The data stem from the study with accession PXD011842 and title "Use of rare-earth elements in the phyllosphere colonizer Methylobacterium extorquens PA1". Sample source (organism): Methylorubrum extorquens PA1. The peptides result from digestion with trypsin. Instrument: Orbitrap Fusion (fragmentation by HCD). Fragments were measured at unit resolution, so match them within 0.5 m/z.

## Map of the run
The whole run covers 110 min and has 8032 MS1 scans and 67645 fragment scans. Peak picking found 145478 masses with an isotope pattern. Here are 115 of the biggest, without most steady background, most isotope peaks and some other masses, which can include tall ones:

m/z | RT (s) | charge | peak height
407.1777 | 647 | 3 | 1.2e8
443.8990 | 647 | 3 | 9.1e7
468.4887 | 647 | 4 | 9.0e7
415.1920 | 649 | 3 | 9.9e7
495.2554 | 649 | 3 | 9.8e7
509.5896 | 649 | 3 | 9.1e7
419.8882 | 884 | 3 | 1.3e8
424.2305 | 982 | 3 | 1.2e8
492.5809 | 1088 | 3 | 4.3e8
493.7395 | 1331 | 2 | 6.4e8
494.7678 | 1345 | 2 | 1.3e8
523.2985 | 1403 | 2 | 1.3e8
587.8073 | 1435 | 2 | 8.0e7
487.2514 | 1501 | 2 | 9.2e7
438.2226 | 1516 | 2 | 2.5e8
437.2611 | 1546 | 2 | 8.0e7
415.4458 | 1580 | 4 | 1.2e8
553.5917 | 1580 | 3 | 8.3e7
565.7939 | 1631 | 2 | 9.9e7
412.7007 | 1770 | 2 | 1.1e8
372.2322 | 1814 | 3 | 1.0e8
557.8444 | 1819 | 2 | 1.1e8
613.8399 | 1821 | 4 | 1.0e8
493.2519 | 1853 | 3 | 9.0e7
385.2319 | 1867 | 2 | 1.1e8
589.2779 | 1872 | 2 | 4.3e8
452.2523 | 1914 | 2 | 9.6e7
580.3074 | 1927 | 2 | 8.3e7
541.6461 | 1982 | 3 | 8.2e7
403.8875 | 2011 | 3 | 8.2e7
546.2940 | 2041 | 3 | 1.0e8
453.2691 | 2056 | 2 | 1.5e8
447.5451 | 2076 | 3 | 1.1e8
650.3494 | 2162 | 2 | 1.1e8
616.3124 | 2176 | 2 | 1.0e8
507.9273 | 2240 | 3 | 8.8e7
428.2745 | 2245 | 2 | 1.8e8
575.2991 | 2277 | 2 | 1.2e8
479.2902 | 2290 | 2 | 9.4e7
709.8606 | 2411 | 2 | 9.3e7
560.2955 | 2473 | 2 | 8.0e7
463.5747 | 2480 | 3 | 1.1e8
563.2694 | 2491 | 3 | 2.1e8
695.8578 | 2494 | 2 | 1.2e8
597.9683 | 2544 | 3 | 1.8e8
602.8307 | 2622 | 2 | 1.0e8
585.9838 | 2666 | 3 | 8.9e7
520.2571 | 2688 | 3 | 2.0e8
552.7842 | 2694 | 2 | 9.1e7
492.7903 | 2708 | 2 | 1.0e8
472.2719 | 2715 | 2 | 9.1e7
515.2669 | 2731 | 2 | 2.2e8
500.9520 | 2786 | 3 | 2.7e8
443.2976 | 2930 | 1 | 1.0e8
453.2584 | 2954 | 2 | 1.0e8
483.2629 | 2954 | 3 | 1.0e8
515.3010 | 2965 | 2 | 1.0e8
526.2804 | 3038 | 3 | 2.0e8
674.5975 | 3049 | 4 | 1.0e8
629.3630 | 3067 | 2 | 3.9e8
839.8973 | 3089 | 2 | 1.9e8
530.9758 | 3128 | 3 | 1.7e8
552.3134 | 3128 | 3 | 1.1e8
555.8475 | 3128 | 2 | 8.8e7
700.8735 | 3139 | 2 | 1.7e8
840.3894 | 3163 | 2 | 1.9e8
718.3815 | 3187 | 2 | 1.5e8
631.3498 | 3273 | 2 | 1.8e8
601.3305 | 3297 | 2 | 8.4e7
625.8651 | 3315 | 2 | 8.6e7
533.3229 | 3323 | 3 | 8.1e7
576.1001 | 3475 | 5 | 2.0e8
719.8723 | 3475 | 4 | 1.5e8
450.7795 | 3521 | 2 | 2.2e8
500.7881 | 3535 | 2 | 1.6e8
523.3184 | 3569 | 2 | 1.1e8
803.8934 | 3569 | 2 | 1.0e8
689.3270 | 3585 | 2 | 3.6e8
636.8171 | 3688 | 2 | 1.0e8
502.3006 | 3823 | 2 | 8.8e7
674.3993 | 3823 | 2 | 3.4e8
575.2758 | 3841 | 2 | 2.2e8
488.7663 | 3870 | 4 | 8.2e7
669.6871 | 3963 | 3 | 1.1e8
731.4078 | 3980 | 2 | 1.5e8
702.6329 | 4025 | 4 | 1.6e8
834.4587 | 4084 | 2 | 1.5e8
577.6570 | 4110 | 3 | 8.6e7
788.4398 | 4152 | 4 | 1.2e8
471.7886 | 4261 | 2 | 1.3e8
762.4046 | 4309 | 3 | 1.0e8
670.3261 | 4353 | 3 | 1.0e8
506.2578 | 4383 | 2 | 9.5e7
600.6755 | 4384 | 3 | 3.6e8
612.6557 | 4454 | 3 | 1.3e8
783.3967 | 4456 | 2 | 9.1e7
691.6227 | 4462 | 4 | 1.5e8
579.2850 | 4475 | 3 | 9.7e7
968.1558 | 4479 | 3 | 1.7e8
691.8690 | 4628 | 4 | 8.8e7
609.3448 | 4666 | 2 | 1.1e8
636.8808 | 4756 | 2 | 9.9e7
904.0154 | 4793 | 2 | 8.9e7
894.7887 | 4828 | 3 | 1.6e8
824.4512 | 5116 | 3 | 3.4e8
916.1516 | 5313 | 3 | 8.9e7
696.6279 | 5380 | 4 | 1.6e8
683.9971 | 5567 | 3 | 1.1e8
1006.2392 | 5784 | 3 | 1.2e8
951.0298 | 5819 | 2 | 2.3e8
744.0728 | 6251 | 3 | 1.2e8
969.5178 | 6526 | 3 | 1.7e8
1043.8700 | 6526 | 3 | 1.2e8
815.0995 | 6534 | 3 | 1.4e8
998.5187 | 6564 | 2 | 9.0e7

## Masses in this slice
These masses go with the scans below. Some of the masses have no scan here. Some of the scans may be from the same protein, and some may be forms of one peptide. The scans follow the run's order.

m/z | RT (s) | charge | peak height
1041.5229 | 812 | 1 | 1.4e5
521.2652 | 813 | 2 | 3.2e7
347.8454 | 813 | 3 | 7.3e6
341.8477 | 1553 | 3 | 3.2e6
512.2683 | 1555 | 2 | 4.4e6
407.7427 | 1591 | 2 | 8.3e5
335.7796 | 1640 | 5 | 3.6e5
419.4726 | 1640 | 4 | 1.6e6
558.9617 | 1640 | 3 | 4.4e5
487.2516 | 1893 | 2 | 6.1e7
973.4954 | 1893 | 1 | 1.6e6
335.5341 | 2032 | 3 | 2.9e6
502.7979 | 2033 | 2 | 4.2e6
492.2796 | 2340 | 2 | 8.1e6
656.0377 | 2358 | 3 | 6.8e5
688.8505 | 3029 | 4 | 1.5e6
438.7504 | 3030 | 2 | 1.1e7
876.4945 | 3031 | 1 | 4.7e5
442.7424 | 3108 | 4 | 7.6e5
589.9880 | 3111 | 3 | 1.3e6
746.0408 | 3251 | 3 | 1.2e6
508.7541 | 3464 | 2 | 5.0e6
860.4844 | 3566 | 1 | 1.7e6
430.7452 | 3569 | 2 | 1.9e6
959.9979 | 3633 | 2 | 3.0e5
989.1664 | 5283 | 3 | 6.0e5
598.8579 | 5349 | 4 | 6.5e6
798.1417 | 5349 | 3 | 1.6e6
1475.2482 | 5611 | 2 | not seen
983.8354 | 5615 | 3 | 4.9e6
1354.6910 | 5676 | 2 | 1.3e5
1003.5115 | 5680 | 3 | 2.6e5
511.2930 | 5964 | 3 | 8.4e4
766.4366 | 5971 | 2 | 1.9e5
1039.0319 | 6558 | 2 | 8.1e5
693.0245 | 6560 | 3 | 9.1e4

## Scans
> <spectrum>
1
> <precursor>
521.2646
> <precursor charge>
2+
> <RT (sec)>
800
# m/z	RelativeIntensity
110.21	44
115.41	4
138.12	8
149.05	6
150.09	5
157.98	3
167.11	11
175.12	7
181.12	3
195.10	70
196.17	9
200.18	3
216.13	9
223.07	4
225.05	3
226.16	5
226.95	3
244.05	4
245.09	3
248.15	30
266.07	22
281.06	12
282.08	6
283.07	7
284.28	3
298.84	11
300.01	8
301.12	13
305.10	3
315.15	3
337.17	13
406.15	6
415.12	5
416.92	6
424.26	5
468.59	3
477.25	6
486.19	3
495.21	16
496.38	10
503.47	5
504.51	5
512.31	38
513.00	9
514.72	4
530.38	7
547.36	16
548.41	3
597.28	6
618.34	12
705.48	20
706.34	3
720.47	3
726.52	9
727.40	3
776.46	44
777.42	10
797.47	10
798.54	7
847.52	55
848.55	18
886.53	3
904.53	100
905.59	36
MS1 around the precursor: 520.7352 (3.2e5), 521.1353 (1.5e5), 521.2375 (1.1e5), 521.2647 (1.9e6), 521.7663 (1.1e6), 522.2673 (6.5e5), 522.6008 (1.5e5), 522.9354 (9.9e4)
Fragment assignments: 167.11 [a2] | 175.12 [y1] | 195.10 [b2] | 248.15 [b3-H2O or b6 2+] | 266.07 [b3] | 305.10 [y2-NH3] | 337.17 [b4] | 406.15 [b5-H2O] | 424.26 [b5] | 477.25 [b6-H2O] | 495.21 [b6] | 512.31 [p-H2O 2+] | 530.38 [y4-NH3] | 547.36 [y4] | 548.41 [y4 iso1] | 618.34 [y5] | 705.48 [y6] | 706.34 [y6 iso1] | 720.47 [b8] | 776.46 [y7] | 777.42 [y7 iso1] | 847.52 [y8] | 848.55 [y8 iso1] | 886.53 [y9-H2O] | 904.53 [y9] | 905.59 [y9 iso1]
Best candidate: HGAASAPQFR (0.99)
From: Large ribosomal subunit protein uL4 (rplD, A9W4Q2, Methylorubrum extorquens)

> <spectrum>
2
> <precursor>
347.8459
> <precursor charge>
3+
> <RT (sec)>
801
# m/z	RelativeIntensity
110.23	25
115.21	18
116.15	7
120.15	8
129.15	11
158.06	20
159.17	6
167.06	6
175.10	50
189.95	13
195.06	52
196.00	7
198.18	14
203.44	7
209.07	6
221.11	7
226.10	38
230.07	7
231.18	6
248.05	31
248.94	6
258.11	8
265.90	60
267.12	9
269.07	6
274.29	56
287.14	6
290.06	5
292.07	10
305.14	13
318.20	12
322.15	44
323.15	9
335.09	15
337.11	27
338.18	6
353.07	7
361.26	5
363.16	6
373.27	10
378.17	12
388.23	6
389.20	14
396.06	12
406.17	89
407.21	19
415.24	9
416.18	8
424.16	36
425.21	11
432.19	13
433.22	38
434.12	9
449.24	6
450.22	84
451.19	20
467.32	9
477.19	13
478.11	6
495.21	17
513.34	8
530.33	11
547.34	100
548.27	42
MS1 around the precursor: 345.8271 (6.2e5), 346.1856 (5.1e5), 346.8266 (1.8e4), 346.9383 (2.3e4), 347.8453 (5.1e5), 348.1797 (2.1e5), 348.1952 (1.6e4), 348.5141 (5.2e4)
Same neutral mass as scan 1, in a different charge state and at about the same time. Shared peaks include scan 1's b2, b4, b6, y1 and y4.
Fragment assignments: 120.15 [F immonium] | 158.06 [y1-NH3] | 167.06 [a2] | 175.10 [y1] | 195.06 [b2] | 248.05 [b6 2+ or b3-H2O] | 274.29 [y4 2+] | 305.14 [y2-NH3] | 322.15 [y2] | 337.11 [b4] | 389.20 [y7 2+] | 424.16 [b5 or y8 2+] | 432.19 [y3-H2O] | 450.22 [y3] | 451.19 [y3 iso1] | 477.19 [b6-H2O] | 495.21 [b6] | 547.34 [y4] | 548.27 [y4 iso1]
Best candidate: HGAASAPQFR (0.99)
From: Large ribosomal subunit protein uL4 (rplD, A9W4Q2, Methylorubrum extorquens)

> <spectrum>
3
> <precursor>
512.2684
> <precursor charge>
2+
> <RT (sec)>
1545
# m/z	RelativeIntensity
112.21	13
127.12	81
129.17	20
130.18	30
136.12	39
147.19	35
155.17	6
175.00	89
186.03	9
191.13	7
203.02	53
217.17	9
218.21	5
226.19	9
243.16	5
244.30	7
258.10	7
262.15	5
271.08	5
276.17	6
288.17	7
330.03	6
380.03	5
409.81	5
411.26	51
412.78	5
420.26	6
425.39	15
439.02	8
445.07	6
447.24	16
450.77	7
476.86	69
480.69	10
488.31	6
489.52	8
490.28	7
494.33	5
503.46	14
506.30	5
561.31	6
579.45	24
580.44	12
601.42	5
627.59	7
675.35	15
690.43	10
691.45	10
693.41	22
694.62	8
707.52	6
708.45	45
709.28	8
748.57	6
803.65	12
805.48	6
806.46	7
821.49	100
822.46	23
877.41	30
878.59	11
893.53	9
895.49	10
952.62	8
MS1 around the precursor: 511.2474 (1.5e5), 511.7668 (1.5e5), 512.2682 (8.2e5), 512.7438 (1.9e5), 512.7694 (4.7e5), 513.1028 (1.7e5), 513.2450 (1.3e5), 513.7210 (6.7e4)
Fragment assignments: 129.17 [y1-H2O] | 130.18 [y1-NH3] | 147.19 [y1] | 175.00 [a2] | 203.02 [b2] | 258.10 [y2-H2O] | 276.17 [y2] | 288.17 [a3] | 411.26 [y6 2+] | 476.86 [y7 2+] | 503.46 [p-H2O 2+] | 561.31 [y4-H2O] | 579.45 [y4] | 580.44 [y4 iso1] | 601.42 [b5] | 690.43 [y5-H2O] | 708.45 [y5] | 709.28 [y5 iso1] | 748.57 [b6] | 821.49 [y6] | 822.46 [y6 iso1] | 877.41 [b7] | 878.59 [b7 iso1] | 952.62 [y7]
Best candidate: AMIERFEK (0.99)
From: Large ribosomal subunit protein uL4 (rplD, A9W4Q2, Methylorubrum extorquens)

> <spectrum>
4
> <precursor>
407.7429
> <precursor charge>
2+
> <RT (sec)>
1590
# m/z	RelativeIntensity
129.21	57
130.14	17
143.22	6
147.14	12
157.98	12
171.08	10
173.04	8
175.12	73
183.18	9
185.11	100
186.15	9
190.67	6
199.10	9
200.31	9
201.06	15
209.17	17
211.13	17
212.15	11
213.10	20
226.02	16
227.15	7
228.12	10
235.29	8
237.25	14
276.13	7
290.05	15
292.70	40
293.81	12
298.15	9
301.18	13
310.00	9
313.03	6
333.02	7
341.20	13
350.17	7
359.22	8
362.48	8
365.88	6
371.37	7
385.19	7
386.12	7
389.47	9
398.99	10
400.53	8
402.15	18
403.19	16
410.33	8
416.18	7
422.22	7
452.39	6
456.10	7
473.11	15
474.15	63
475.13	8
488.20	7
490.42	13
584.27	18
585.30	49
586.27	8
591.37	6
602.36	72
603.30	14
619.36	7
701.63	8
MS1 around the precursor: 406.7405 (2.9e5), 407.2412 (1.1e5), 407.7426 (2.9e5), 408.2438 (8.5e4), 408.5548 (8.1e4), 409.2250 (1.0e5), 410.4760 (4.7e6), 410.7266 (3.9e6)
Fragment assignments: 175.12 [y1] | 185.11 [a2] | 213.10 [b2] | 290.05 [y2] | 341.20 [b3] | 385.19 [y3-H2O] | 398.99 [p-H2O 2+] | 403.19 [y3] | 474.15 [y4] | 475.13 [y4 iso1] | 584.27 [y5-H2O] | 585.30 [y5-NH3] | 586.27 [y5-NH3 iso1] | 602.36 [y5] | 603.30 [y5 iso1]
Best candidate: LVQALDR (0.95)
From: AFG1-like ATPase (TK0001_5267, A0A2N9AX03, Methylorubrum extorquens)

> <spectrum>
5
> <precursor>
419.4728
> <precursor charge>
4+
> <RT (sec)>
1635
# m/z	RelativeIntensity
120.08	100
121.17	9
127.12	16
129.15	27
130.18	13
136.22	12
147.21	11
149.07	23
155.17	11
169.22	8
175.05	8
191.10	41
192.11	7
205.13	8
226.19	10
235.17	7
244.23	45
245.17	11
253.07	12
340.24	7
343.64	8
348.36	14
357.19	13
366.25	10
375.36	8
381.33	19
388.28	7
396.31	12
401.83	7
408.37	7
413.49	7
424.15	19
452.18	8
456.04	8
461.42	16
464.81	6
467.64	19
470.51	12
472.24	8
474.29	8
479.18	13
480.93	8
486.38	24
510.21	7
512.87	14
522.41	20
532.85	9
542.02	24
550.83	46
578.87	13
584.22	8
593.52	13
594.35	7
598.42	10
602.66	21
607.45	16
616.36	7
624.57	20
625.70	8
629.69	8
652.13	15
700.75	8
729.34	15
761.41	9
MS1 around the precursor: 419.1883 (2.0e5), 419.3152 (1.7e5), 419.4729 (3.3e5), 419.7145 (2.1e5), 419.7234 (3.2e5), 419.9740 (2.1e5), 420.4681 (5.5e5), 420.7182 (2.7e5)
Fragment assignments: 120.08 [F immonium] | 129.15 [y1-H2O] | 147.21 [y1] | 191.10 [a2] | 226.19 [y2-H2O] | 244.23 [y2] | 340.24 [y3-NH3] | 357.19 [y3] | 408.37 [y7-H2O 2+] | 472.24 [y4 or b5] | 602.66 [y10 2+ or b11 2+] | 652.13 [y11 2+] | 700.75 [y12 2+]
Best candidate: AFGPVVRDHSHDLPK (0.99)
From: Large ribosomal subunit protein uL4 (rplD, A9W4Q2, Methylorubrum extorquens)

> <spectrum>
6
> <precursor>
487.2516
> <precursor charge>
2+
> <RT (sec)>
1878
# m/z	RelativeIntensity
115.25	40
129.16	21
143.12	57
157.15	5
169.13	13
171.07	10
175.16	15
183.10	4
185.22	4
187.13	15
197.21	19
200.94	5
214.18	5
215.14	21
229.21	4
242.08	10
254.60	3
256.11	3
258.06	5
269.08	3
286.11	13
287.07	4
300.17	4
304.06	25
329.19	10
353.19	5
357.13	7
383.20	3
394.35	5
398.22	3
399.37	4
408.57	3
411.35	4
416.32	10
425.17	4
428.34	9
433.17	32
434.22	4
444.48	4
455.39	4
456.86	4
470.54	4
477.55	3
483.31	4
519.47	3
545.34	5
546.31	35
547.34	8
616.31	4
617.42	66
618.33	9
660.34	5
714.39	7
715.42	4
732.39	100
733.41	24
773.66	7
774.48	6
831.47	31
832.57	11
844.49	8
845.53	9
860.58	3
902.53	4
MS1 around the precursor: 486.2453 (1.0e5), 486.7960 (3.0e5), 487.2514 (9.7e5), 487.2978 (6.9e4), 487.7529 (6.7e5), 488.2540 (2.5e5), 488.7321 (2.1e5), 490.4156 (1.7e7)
Fragment assignments: 115.25 [a2] | 143.12 [b2] | 157.15 [y1-H2O] | 175.16 [y1] | 214.18 [a3] | 242.08 [b3] | 286.11 [y2-H2O] | 304.06 [y2] | 329.19 [a4] | 357.13 [b4] | 416.32 [y7 2+] | 428.34 [b5] | 433.17 [y3] | 434.22 [y3 iso1] | 546.31 [y4] | 547.34 [y4 iso1] | 617.42 [y5] | 618.33 [y5 iso1] | 714.39 [y6-H2O] | 732.39 [y6] | 733.41 [y6 iso1] | 831.47 [y7] | 832.57 [y7 iso1] | 902.53 [y8]
Best candidate: AAVDALEER (0.99)
From: Large ribosomal subunit protein uL4 (rplD, A9W4Q2, Methylorubrum extorquens)

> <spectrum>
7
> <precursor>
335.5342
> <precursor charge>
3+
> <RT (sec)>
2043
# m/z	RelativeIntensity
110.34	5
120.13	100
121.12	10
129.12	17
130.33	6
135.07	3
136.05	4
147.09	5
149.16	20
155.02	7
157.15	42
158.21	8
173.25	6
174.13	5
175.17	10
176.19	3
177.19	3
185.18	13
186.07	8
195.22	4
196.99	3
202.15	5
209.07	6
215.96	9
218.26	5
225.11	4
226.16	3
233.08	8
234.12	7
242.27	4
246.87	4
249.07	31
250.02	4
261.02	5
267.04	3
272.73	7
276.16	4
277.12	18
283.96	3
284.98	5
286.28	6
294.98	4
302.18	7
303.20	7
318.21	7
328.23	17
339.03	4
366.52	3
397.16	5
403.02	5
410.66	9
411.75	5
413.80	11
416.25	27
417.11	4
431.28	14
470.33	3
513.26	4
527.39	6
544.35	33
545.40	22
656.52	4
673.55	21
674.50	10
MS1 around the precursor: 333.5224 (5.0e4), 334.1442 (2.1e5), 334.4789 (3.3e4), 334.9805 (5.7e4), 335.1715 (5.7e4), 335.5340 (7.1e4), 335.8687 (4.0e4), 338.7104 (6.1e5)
Fragment assignments: 120.13 [F immonium] | 129.12 [y1-H2O] | 147.09 [y1] | 157.15 [a2] | 185.18 [b2] | 272.73 [y4 2+] | 303.20 [y2] | 328.23 [y5-H2O 2+] | 410.66 [y6 2+] | 431.28 [y3] | 544.35 [y4] | 673.55 [y5] | 674.50 [y5 iso1]
Best candidate: ALFEIQRK (0.99)
From: Formaldehyde-activating enzyme (KEC54_17400, A0AAX3W9U8, Methylorubrum extorquens)

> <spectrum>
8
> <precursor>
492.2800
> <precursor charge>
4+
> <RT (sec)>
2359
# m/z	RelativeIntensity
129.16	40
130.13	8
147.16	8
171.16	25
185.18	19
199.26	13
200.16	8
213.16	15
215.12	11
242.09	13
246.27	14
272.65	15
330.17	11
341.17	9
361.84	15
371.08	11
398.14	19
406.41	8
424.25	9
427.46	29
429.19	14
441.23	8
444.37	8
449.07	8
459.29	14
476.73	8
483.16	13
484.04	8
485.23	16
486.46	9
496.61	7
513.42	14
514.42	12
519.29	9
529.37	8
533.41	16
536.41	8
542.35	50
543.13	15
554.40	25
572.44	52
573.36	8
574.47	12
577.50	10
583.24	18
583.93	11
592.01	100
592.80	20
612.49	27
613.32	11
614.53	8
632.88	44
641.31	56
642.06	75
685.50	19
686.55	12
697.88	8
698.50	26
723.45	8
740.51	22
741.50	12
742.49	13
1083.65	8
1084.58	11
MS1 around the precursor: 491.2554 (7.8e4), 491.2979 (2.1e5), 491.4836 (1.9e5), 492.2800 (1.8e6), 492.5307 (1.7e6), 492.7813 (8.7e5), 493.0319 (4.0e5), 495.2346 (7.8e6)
Fragment assignments: 129.16 [y1-H2O] | 147.16 [y1] | 427.46 [y7 2+] | 459.29 [b5] | 513.42 [y4] | 542.35 [y9 2+] | 554.40 [b6-H2O] | 572.44 [b6] | 573.36 [b6 iso1] | 592.01 [y10 2+] | 612.49 [y5] | 613.32 [y5 iso1] | 641.31 [y11 2+] | 685.50 [b7] | 697.88 [y12 2+] | 723.45 [y6-NH3] | 740.51 [y6] | 741.50 [y6 iso1] | 1083.65 [y9]
Best candidate: AKASTLIVVDDIKVDNHK (0.99)
From: Large ribosomal subunit protein uL4 (rplD, A9W4Q2, Methylorubrum extorquens)

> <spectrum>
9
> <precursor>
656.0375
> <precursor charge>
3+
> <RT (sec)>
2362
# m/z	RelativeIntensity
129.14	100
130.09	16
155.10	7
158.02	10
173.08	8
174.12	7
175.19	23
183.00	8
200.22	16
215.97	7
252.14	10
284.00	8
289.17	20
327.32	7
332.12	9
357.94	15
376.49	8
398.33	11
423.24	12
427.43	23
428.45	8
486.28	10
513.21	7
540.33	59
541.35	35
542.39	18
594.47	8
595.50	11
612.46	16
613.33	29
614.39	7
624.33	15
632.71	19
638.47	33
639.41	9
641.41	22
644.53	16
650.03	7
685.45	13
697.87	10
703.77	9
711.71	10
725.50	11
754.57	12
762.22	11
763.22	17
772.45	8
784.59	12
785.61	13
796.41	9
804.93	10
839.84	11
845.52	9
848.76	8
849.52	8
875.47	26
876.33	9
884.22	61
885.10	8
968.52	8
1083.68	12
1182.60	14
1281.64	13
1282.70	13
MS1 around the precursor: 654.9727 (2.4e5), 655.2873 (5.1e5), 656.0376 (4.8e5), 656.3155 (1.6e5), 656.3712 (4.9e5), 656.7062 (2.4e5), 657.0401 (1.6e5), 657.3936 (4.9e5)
The same neutral mass as scan 8, in a different charge state and at about the same time. Shared peaks include that scan's b7, y4, y5, y7 2+, y9, y11 2+ and y12 2+.
Fragment assignments: 129.14 [y1-H2O] | 183.00 [b2-NH3] | 200.22 [b2] | 284.00 [y2] | 398.33 [y3] | 427.43 [y7 2+] | 513.21 [y4] | 594.47 [y5-H2O] | 612.46 [y5] | 641.41 [y11 2+] | 650.03 [p-H2O 3+] | 685.45 [b7] | 697.87 [y12 2+] | 754.57 [y13 2+] | 784.59 [b8] | 804.93 [y14 2+] | 848.76 [y15 2+] | 884.22 [y16 2+] | 968.52 [y8] | 1083.68 [y9] | 1182.60 [y10] | 1281.64 [y11] | 1282.70 [y11 iso1]
Best candidate: AKASTLIVVDDIKVDNHK (0.99)
From: Large ribosomal subunit protein uL4 (rplD, A9W4Q2, Methylorubrum extorquens)

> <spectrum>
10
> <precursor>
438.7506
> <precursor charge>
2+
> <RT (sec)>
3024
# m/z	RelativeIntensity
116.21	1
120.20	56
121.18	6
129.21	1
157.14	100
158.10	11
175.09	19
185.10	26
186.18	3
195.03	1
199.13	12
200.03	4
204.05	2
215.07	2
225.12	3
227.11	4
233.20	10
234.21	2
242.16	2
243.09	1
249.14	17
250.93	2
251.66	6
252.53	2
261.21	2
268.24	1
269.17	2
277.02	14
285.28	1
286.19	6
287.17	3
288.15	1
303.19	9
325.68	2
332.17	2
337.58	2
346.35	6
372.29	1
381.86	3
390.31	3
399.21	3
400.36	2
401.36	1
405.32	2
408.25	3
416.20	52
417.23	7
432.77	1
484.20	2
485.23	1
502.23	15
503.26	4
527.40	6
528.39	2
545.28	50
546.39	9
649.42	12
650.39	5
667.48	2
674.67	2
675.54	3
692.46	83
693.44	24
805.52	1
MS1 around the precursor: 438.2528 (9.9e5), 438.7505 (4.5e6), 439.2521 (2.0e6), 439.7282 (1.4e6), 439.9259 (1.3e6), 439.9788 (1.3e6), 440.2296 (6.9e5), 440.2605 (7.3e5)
Against scan 7, the neutral mass is about 128.09 Da lighter. Shared peaks include that scan's b2. Moved by the same mass: scan 7's y2 to 175.09 (y1 here), y3 to 303.19 (y2 here), y4 to 416.20 (y3 here), y5 to 545.28 (y4 here).
Fragment assignments: 120.20 [F immonium] | 157.14 [a2] | 175.09 [y1] | 185.10 [b2] | 286.19 [y2-NH3] | 303.19 [y2] | 332.17 [b3] | 399.21 [y3-NH3] | 416.20 [y3] | 417.23 [y3 iso1] | 545.28 [y4] | 546.39 [y4 iso1] | 692.46 [y5] | 693.44 [y5 iso1]
Best candidate: ALFEIQR (0.99)
From: Formaldehyde-activating enzyme (KEC54_17400, A0AAX3W9U8, Methylorubrum extorquens)

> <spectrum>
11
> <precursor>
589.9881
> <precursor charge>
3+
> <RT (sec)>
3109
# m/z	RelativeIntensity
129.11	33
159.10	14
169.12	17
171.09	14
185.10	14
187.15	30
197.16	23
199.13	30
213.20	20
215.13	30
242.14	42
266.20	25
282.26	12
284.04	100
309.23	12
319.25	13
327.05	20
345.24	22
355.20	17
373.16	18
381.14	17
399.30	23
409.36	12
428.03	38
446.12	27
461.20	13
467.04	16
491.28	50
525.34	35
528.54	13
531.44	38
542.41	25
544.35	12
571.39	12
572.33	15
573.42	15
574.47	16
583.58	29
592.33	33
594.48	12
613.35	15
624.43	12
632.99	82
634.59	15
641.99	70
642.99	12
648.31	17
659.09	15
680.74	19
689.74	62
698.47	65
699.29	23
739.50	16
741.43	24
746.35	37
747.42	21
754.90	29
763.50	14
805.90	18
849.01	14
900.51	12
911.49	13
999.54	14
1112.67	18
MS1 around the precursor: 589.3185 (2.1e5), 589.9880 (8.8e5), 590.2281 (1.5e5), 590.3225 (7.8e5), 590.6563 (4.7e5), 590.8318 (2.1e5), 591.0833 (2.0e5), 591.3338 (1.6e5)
Against scan 9, this peptide measures about 198.15 Da lighter. Recurring here: scan 9's y2, y13 2+ and y15 2+.
Fragment assignments: 129.11 [y1-H2O] | 159.10 [b2] | 242.14 [b3-H2O] | 266.20 [y2-H2O] | 284.04 [y2] | 355.20 [b4-H2O] | 373.16 [b4] | 381.14 [y3-H2O] | 399.30 [y3] | 428.03 [y7 2+] | 592.33 [y10 2+] | 613.35 [y5] | 641.99 [y11 2+] | 698.47 [y12 2+] | 741.43 [y6] | 754.90 [y13 2+] | 805.90 [y14 2+] | 849.01 [y15 2+]
Best candidate: ASTLIVVDDIKVDN(+0.98)HK (0.99)
From: Large ribosomal subunit protein uL4 (rplD, A9W4Q2, Methylorubrum extorquens)

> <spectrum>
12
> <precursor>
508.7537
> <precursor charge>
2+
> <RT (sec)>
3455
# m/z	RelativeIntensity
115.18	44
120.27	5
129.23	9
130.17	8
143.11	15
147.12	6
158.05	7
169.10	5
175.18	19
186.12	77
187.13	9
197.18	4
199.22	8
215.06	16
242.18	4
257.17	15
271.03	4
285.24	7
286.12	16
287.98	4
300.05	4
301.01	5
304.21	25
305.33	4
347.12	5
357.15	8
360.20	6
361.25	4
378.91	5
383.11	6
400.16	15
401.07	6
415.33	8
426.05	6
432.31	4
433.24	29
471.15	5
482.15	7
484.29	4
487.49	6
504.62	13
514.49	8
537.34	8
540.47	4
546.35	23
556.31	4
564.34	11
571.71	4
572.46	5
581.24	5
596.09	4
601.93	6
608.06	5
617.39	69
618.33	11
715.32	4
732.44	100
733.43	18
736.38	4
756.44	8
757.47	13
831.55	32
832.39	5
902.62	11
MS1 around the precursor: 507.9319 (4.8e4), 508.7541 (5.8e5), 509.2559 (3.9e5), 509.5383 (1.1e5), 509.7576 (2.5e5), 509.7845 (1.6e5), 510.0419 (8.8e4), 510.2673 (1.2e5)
Compared with scan 6, the neutral mass is about 43.00 Da heavier. Shared peaks include that scan's y1, y2, y3, y4, y5, y6, y7 and y8. Shifted by that mass: scan 6's b2 to 186.12, b3 to 285.24, b4 to 400.16.
Fragment assignments: 115.18 [b1] | 175.18 [y1] | 186.12 [b2] | 257.17 [a3] | 285.24 [b3] | 286.12 [y2-H2O] | 304.21 [y2] | 400.16 [b4] | 401.07 [b4 iso1] | 415.33 [y3-H2O] | 433.24 [y3] | 546.35 [y4] | 617.39 [y5] | 618.33 [y5 iso1] | 715.32 [y6-NH3] | 732.44 [y6] | 733.43 [y6 iso1] | 831.55 [y7] | 832.39 [y7 iso1] | 902.62 [y8]
Best candidate: (+43.01)-AAVDALEER (0.90)
From: Large ribosomal subunit protein uL4 (rplD, A9W4Q2, Methylorubrum extorquens)

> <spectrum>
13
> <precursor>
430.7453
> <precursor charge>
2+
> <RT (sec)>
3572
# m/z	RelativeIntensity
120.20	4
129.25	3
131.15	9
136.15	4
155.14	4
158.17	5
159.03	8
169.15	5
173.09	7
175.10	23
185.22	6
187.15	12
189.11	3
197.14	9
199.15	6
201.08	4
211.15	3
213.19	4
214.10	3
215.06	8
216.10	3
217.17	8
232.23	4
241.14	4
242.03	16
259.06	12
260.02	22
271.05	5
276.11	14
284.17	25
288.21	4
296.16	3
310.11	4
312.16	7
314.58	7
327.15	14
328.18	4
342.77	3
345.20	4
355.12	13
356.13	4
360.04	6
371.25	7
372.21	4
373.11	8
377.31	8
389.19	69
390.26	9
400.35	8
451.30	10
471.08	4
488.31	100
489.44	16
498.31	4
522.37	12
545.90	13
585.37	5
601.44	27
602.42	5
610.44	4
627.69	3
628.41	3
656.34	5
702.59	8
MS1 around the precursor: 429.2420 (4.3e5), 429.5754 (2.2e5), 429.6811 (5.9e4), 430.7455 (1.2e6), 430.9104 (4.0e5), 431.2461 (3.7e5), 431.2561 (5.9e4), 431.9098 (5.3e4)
Fragment assignments: 131.15 [a1] | 159.03 [b1] | 175.10 [y1] | 242.03 [b2-H2O] | 259.06 [y2-NH3] | 260.02 [b2] | 276.11 [y2] | 345.20 [a3] | 355.12 [b3-H2O] | 371.25 [y3-H2O] | 373.11 [b3] | 389.19 [y3] | 390.26 [y3 iso1] | 488.31 [y4] | 489.44 [y4 iso1] | 585.37 [b5] | 601.44 [y5] | 602.42 [y5 iso1]
Best candidate: (+43.01)-DTLVLTR (0.85)
From: Large ribosomal subunit protein uL4 (rplD, A9W4Q2, Methylorubrum extorquens)

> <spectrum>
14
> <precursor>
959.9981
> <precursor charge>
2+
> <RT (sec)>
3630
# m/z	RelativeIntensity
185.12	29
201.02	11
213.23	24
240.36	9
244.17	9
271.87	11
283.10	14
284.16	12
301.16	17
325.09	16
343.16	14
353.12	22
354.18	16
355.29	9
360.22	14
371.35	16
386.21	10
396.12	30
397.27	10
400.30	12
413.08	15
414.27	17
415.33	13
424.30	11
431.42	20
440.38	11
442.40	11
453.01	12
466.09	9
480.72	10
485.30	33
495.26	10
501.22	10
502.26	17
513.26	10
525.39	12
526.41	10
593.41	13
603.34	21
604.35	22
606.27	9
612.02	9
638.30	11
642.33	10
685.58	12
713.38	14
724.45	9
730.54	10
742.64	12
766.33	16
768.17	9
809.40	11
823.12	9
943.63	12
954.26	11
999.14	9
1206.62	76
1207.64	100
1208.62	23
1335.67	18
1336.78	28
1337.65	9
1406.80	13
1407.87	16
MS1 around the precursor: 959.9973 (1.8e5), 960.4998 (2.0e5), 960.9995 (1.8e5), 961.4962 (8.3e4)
Fragment assignments: 185.12 [a2] | 213.23 [b2] | 284.16 [b3] | 343.16 [y3-NH3 or a4] | 360.22 [y3] | 371.35 [b4] | 414.27 [a5 or y4-NH3] | 424.30 [b5-H2O] | 442.40 [b5] | 485.30 [a6 or y5-NH3] | 495.26 [b6-H2O] | 502.26 [y5] | 513.26 [b6] | 603.34 [y6] | 713.38 [b8] | 766.33 [y7] | 1206.62 [y11] | 1335.67 [y12] | 1406.80 [y13]
Best candidate: LVASAAAEPTELYTAAQGR (0.99)
From: AFG1-like ATPase (TK0001_5267, A0A2N9AX03, Methylorubrum extorquens)

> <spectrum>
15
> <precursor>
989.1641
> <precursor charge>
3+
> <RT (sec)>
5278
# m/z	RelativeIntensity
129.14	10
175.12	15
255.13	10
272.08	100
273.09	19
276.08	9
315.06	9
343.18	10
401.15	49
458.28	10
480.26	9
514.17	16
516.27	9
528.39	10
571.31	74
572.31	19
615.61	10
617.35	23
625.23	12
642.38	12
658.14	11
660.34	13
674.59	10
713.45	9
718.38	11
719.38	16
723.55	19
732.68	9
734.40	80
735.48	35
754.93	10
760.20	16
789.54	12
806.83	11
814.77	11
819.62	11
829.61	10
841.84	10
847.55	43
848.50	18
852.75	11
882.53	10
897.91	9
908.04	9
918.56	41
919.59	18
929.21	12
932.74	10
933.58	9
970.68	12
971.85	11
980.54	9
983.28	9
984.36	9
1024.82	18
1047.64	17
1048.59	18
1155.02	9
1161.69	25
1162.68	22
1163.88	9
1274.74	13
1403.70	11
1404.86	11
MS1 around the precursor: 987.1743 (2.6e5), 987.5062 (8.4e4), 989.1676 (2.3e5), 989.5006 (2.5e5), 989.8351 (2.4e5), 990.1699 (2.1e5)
Fragment assignments: 175.12 [y1] | 255.13 [y2-NH3] | 272.08 [y2] | 276.08 [b2] | 401.15 [y3] | 514.17 [y4] | 571.31 [y5] | 572.31 [y5 iso1] | 617.35 [b5] | 660.34 [b13 2+] | 718.38 [b6] | 723.55 [b15-H2O 2+] | 732.68 [b15 2+] | 734.40 [y6] | 735.48 [y6 iso1] | 819.62 [b7] | 847.55 [y7] | 848.50 [y7 iso1] | 918.56 [y8] | 919.59 [y8 iso1] | 932.74 [b8] | 983.28 [p-H2O 3+] | 1024.82 [b20 2+] | 1047.64 [y9 or b9] | 1161.69 [y10 or b11] | 1274.74 [y11] | 1403.70 [y12] | 1404.86 [y12 iso1]
Best candidate: M(+15.99)KLDITTLDGGSAGSVELNEAIYGLEPR (0.99)
From: Large ribosomal subunit protein uL4 (rplD, A9W4Q2, Methylorubrum extorquens)

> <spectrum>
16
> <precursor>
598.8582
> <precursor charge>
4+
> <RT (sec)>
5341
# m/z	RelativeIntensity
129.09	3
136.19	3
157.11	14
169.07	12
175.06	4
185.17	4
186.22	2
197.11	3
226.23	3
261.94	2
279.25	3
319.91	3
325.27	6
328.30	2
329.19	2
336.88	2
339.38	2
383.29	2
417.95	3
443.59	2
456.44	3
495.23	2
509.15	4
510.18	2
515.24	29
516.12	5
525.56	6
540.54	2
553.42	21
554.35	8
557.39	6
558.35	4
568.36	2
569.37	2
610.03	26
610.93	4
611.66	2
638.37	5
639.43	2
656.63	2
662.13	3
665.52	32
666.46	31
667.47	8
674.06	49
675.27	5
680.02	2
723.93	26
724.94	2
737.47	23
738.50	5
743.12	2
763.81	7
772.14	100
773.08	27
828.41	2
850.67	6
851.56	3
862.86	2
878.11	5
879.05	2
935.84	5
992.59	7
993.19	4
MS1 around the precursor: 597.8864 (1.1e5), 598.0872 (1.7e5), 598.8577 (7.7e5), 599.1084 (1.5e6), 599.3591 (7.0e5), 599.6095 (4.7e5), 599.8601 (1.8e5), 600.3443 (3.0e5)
Fragment assignments: 136.19 [Y immonium] | 157.11 [a2 or y1-H2O] | 175.06 [y1] | 185.17 [b2] | 557.39 [y4] | 610.03 [y10 2+] | 638.37 [b6] | 639.43 [b6 iso1] | 674.06 [y11 2+] | 737.47 [b7] | 738.50 [b7 iso1] | 772.14 [y13 2+] | 850.67 [b8] | 851.56 [b8 iso1] | 878.11 [y15 2+]
Best candidate: AIPKIDVLPVQGINVYDILRR (0.99)
From: Large ribosomal subunit protein uL4 (rplD, A9W4Q2, Methylorubrum extorquens)

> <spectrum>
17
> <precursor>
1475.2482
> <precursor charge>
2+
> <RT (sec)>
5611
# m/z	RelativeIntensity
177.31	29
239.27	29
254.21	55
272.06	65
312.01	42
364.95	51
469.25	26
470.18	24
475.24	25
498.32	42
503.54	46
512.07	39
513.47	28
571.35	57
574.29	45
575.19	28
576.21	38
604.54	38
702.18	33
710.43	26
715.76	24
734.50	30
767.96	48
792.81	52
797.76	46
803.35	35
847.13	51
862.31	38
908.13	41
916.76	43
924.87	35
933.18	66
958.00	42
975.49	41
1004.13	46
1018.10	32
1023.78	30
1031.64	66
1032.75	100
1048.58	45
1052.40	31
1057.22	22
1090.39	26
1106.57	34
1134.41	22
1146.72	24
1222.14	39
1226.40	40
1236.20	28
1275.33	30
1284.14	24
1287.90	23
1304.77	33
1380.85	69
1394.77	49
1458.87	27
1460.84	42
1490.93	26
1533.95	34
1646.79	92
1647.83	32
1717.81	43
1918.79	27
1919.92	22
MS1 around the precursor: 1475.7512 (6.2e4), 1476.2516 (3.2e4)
Relative to scan 15, this peptide measures about 15.99 Da lighter. Shared peaks include scan 15's y2, y5, y6 and y7. Moved by the same mass: that scan's b6 to 702.18, b7 to 803.35.
Fragment assignments: 254.21 [y2-H2O] | 272.06 [y2] | 571.35 [y5] | 702.18 [b6] | 734.50 [y6] | 803.35 [b7] | 847.13 [y7] | 1031.64 [b9] | 1275.33 [b25 2+] | 1646.79 [y15] | 1647.83 [y15 iso1] | 1717.81 [y16] | 1918.79 [y19] | 1919.92 [y19 iso1]
Best candidate: MKLDITTLDGGSAGSVELNEAIYGLEPR (0.90)
From: Large ribosomal subunit protein uL4 (rplD, A9W4Q2, Methylorubrum extorquens)

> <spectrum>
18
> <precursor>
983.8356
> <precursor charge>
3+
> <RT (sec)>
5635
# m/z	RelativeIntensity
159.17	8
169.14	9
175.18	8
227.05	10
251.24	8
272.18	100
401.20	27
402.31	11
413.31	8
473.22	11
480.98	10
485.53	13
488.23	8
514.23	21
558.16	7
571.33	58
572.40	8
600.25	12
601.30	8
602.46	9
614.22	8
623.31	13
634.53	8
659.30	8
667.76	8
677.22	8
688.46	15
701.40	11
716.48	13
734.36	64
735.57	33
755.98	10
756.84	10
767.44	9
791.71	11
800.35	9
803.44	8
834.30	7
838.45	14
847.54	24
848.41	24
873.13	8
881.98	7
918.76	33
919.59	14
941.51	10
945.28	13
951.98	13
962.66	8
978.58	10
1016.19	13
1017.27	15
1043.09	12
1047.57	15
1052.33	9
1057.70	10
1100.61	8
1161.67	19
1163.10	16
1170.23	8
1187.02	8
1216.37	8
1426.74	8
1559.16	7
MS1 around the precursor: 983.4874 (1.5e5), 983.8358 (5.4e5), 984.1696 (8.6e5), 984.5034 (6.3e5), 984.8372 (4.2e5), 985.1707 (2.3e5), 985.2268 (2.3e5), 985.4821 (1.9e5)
The same neutral mass as scan 17, at another charge and at about the same time. Shared peaks include scan 17's b7, y2, y5, y6 and y7.
Fragment assignments: 175.18 [y1] | 272.18 [y2] | 401.20 [y3] | 488.23 [b4] | 514.23 [y4] | 571.33 [y5] | 572.40 [y5 iso1] | 734.36 [y6] | 803.44 [b7] | 838.45 [b17 2+] | 847.54 [y7] | 918.76 [y8] | 919.59 [y8 iso1] | 951.98 [b19 2+] | 1043.09 [b21-H2O 2+] | 1047.57 [y9] | 1052.33 [b21 2+] | 1161.67 [y10]
Best candidate: MKLDITTLDGGSAGSVELNEAIYGLEPR (0.99)
From: Large ribosomal subunit protein uL4 (rplD, A9W4Q2, Methylorubrum extorquens)

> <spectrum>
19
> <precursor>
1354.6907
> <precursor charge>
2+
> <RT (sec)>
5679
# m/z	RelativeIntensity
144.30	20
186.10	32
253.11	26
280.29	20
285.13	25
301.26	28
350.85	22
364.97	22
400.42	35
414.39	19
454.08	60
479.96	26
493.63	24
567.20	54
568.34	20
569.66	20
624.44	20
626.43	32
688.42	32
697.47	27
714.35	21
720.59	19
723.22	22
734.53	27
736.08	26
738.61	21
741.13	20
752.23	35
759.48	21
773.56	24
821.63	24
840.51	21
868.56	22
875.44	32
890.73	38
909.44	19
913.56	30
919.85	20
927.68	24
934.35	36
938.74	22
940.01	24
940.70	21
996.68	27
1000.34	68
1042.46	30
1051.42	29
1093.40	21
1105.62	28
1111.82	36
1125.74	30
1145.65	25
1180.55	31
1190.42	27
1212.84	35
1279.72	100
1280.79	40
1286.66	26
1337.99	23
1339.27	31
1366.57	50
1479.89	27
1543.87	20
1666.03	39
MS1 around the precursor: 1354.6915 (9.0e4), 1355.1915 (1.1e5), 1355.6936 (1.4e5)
Fragment assignments: 186.10 [b2] | 301.26 [b3] | 414.39 [b4] | 697.47 [b7] | 714.35 [y6] | 840.51 [b8-NH3] | 913.56 [y8] | 927.68 [b9-NH3] | 1125.74 [y10] | 1279.72 [y12] | 1280.79 [y12 iso1] | 1479.89 [y14] | 1666.03 [y15]
Best candidate: ANDLGIIC(+57.02)SVWLSPGVIQAESVDHK (0.90)
From: Formaldehyde-activating enzyme (KEC54_17400, A0AAX3W9U8, Methylorubrum extorquens)

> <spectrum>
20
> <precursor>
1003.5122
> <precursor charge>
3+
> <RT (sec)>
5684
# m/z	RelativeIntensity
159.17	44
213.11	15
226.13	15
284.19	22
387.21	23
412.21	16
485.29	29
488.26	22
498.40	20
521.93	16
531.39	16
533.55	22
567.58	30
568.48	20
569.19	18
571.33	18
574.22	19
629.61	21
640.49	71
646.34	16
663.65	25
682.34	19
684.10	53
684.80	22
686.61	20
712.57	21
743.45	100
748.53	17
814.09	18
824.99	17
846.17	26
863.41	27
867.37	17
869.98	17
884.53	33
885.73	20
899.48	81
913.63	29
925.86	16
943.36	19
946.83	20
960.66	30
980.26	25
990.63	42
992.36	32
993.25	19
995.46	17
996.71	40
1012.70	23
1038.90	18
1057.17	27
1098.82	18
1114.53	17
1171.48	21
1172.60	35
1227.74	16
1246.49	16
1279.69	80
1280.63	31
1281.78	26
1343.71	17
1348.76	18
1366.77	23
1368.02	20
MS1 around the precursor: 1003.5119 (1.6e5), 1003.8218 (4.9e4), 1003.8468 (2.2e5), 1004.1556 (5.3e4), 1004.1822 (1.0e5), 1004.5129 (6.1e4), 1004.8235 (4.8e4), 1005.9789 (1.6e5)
Fragment assignments: 159.17 [W immonium] | 284.19 [y2] | 498.40 [y4] | 640.49 [y12 2+] | 684.10 [y13 2+] | 743.45 [a7] | 884.53 [b8] | 913.63 [y8] | 960.66 [y26 3+] | 992.36 [b18 2+] | 1279.69 [y12] | 1280.63 [y12 iso1] | 1343.71 [b12] | 1366.77 [y13]
Best candidate: EK(+43.01)ANDLGIIC(+57.02)SVWLSPGVIQAESVDHK (0.25); (+43.01)-EKANDLGIIC(+57.02)SVWLSPGVIQAESVDHK (0.05)
Localization is not certain.
From: Formaldehyde-activating enzyme (KEC54_17400, A0AAX3W9U8, Methylorubrum extorquens), if the peptide is right

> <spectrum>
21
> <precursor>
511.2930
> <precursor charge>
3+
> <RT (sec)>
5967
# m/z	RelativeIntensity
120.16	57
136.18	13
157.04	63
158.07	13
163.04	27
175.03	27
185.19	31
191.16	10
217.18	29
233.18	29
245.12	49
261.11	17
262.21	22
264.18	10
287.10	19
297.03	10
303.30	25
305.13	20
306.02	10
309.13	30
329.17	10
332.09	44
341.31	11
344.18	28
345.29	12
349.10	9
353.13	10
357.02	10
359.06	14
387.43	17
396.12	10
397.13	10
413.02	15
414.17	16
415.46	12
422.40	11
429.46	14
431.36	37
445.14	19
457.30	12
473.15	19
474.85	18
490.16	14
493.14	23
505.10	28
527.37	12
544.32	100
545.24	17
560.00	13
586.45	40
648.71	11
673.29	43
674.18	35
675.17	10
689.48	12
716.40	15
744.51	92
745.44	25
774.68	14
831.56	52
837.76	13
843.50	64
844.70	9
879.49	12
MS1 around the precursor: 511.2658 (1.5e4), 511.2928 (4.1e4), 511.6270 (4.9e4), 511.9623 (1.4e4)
Fragment assignments: 120.16 [F immonium] | 157.04 [a2 or y1-H2O] | 175.03 [y1] | 185.19 [b2] | 303.30 [y2] | 332.09 [b3] | 422.40 [y7 2+] | 431.36 [y3] | 527.37 [y4-NH3] | 544.32 [y4] | 545.24 [y4 iso1] | 673.29 [y5] | 689.48 [b6] | 744.51 [y6] | 745.44 [y6 iso1] | 843.50 [y7] | 844.70 [y7 iso1]
Best candidate: ALFLPFVAELQQR (0.99)
From: AFG1-like ATPase (TK0001_5267, A0A2N9AX03, Methylorubrum extorquens)

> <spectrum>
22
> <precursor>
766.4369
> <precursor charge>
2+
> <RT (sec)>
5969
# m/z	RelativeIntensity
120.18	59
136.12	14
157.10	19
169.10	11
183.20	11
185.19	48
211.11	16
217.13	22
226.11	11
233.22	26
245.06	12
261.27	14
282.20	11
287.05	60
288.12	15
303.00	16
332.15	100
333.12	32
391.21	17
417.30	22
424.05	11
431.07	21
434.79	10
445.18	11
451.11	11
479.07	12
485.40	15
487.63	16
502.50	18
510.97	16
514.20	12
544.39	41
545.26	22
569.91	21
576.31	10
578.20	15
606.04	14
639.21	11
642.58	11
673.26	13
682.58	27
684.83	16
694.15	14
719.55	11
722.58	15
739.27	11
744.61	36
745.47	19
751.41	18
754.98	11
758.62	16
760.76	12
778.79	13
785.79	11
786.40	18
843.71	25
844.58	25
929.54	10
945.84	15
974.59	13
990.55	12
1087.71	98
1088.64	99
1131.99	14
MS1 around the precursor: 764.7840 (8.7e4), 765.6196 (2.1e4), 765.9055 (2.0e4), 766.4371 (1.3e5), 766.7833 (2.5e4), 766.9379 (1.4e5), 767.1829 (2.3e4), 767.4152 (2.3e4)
The same neutral mass as scan 21, in a different charge state and at about the same time. Recurring here: scan 21's b2, b3, y2, y4, y5, y6 and y7.
Fragment assignments: 120.18 [F immonium] | 157.10 [a2 or y1-H2O] | 185.19 [b2] | 303.00 [y2] | 332.15 [b3] | 417.30 [a4] | 445.18 [b4] | 544.39 [y4] | 673.26 [y5] | 744.61 [y6] | 745.47 [y6 iso1] | 843.71 [y7] | 990.55 [y8] | 1087.71 [y9]
Best candidate: ALFLPFVAELQQR (0.99)
From: AFG1-like ATPase (TK0001_5267, A0A2N9AX03, Methylorubrum extorquens)

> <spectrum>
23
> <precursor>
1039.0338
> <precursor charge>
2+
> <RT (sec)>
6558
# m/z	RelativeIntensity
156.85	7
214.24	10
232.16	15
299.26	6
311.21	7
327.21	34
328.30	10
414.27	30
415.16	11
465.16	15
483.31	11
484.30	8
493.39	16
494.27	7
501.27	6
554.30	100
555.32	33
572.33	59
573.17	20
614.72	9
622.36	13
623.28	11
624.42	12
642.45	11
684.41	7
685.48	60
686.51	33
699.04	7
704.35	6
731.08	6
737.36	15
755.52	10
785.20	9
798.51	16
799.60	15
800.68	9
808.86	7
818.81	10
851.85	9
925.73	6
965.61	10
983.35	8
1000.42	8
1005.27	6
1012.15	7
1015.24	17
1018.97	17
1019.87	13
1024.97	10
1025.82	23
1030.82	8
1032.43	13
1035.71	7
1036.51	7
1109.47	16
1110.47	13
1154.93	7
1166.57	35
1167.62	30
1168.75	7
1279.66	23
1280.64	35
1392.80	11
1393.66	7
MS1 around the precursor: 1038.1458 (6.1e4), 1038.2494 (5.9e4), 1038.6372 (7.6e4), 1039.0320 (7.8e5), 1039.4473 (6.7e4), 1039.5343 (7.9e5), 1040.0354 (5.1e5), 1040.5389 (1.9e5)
Fragment assignments: 214.24 [b2] | 232.16 [y2] | 299.26 [a3] | 327.21 [b3] | 414.27 [b4] | 415.16 [b4 iso1] | 483.31 [b5-H2O] | 493.39 [y4] | 494.27 [y4 iso1] | 501.27 [b5] | 554.30 [b6-H2O] | 555.32 [b6-H2O iso1] | 572.33 [b6] | 573.17 [b6 iso1] | 622.36 [y5] | 685.48 [b7] | 686.51 [b7 iso1] | 737.36 [y6] | 798.51 [b8] | 965.61 [y8] | 1109.47 [y10] | 1110.47 [y10 iso1] | 1166.57 [y11] | 1167.62 [y11 iso1] | 1279.66 [y12] | 1392.80 [y13] | 1393.66 [y13 iso1]
Best candidate: (+43.01)-LGLSSALIIGGSEVDENFGR (0.90)
From: Large ribosomal subunit protein uL4 (rplD, A9W4Q2, Methylorubrum extorquens)

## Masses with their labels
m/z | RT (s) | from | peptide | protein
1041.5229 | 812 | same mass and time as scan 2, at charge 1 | HGAASAPQFR | rplD
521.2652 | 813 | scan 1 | HGAASAPQFR | rplD
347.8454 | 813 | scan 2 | HGAASAPQFR | rplD
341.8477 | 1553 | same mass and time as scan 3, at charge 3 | AMIERFEK | rplD
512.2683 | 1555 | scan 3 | AMIERFEK | rplD
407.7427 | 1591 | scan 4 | LVQALDR | AFG1-like ATPase (A0A2N9AX03)
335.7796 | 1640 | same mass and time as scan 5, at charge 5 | AFGPVVRDHSHDLPK | rplD
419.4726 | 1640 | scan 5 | AFGPVVRDHSHDLPK | rplD
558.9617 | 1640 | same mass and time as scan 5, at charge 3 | AFGPVVRDHSHDLPK | rplD
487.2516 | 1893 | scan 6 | AAVDALEER | rplD
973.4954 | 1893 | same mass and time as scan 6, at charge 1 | AAVDALEER | rplD
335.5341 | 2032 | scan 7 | ALFEIQRK | Formaldehyde-activating enzyme (A0AAX3W9U8)
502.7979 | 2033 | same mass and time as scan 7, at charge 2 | ALFEIQRK | Formaldehyde-activating enzyme (A0AAX3W9U8)
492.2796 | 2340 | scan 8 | AKASTLIVVDDIKVDNHK | rplD
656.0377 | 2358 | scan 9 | AKASTLIVVDDIKVDNHK | rplD
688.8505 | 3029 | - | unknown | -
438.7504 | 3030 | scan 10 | ALFEIQR | Formaldehyde-activating enzyme (A0AAX3W9U8)
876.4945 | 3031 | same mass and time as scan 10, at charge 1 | ALFEIQR | Formaldehyde-activating enzyme (A0AAX3W9U8)
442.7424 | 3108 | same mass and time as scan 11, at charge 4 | ASTLIVVDDIKVDN(+0.98)HK | rplD
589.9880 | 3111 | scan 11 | ASTLIVVDDIKVDN(+0.98)HK | rplD
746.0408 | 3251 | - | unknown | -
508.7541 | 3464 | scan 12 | (+43.01)-AAVDALEER | rplD
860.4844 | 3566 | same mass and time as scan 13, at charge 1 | (+43.01)-DTLVLTR | rplD
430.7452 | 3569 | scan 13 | (+43.01)-DTLVLTR | rplD
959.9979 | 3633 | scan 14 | LVASAAAEPTELYTAAQGR | AFG1-like ATPase (A0A2N9AX03)
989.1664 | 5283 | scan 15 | M(+15.99)KLDITTLDGGSAGSVELNEAIYGLEPR | rplD
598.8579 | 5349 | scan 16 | AIPKIDVLPVQGINVYDILRR | rplD
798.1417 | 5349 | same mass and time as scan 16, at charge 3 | AIPKIDVLPVQGINVYDILRR | rplD
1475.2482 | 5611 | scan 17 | MKLDITTLDGGSAGSVELNEAIYGLEPR | rplD
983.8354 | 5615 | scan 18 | MKLDITTLDGGSAGSVELNEAIYGLEPR | rplD
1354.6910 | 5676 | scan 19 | ANDLGIIC(+57.02)SVWLSPGVIQAESVDHK | Formaldehyde-activating enzyme (A0AAX3W9U8)
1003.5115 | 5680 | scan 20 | EK(+43.01)ANDLGIIC(+57.02)SVWLSPGVIQAESVDHK (only a guess) | Formaldehyde-activating enzyme (A0AAX3W9U8), if the peptide is right
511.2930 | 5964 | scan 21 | ALFLPFVAELQQR | AFG1-like ATPase (A0A2N9AX03)
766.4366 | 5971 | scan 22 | ALFLPFVAELQQR | AFG1-like ATPase (A0A2N9AX03)
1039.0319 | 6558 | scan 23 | (+43.01)-LGLSSALIIGGSEVDENFGR | rplD
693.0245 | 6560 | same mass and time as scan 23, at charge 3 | (+43.01)-LGLSSALIIGGSEVDENFGR | rplD

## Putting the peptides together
- Scans 1, 2, 3, 5, 6, 8, 9, 11, 12, 13, 15, 16, 17, 18 and 23: 10 peptides of Large ribosomal subunit protein uL4 (rplD, A9W4Q2, Methylorubrum extorquens). These scans cover residues 1-28, 74-83, 88-102, 117-134, 137-164 and 168-204 of its 206 residues.
- Scans 4, 14, 21 and 22: 3 peptides of AFG1-like ATPase (TK0001_5267, A0A2N9AX03, Methylorubrum extorquens). These scans cover residues 43-49, 205-217 and 347-365 of its 404 residues.
- Scans 7, 10 and 19: 3 peptides of Formaldehyde-activating enzyme (KEC54_17400, A0AAX3W9U8, Methylorubrum extorquens). These scans cover residues 111-143 of its 182 residues. Scan 20 may belong here too.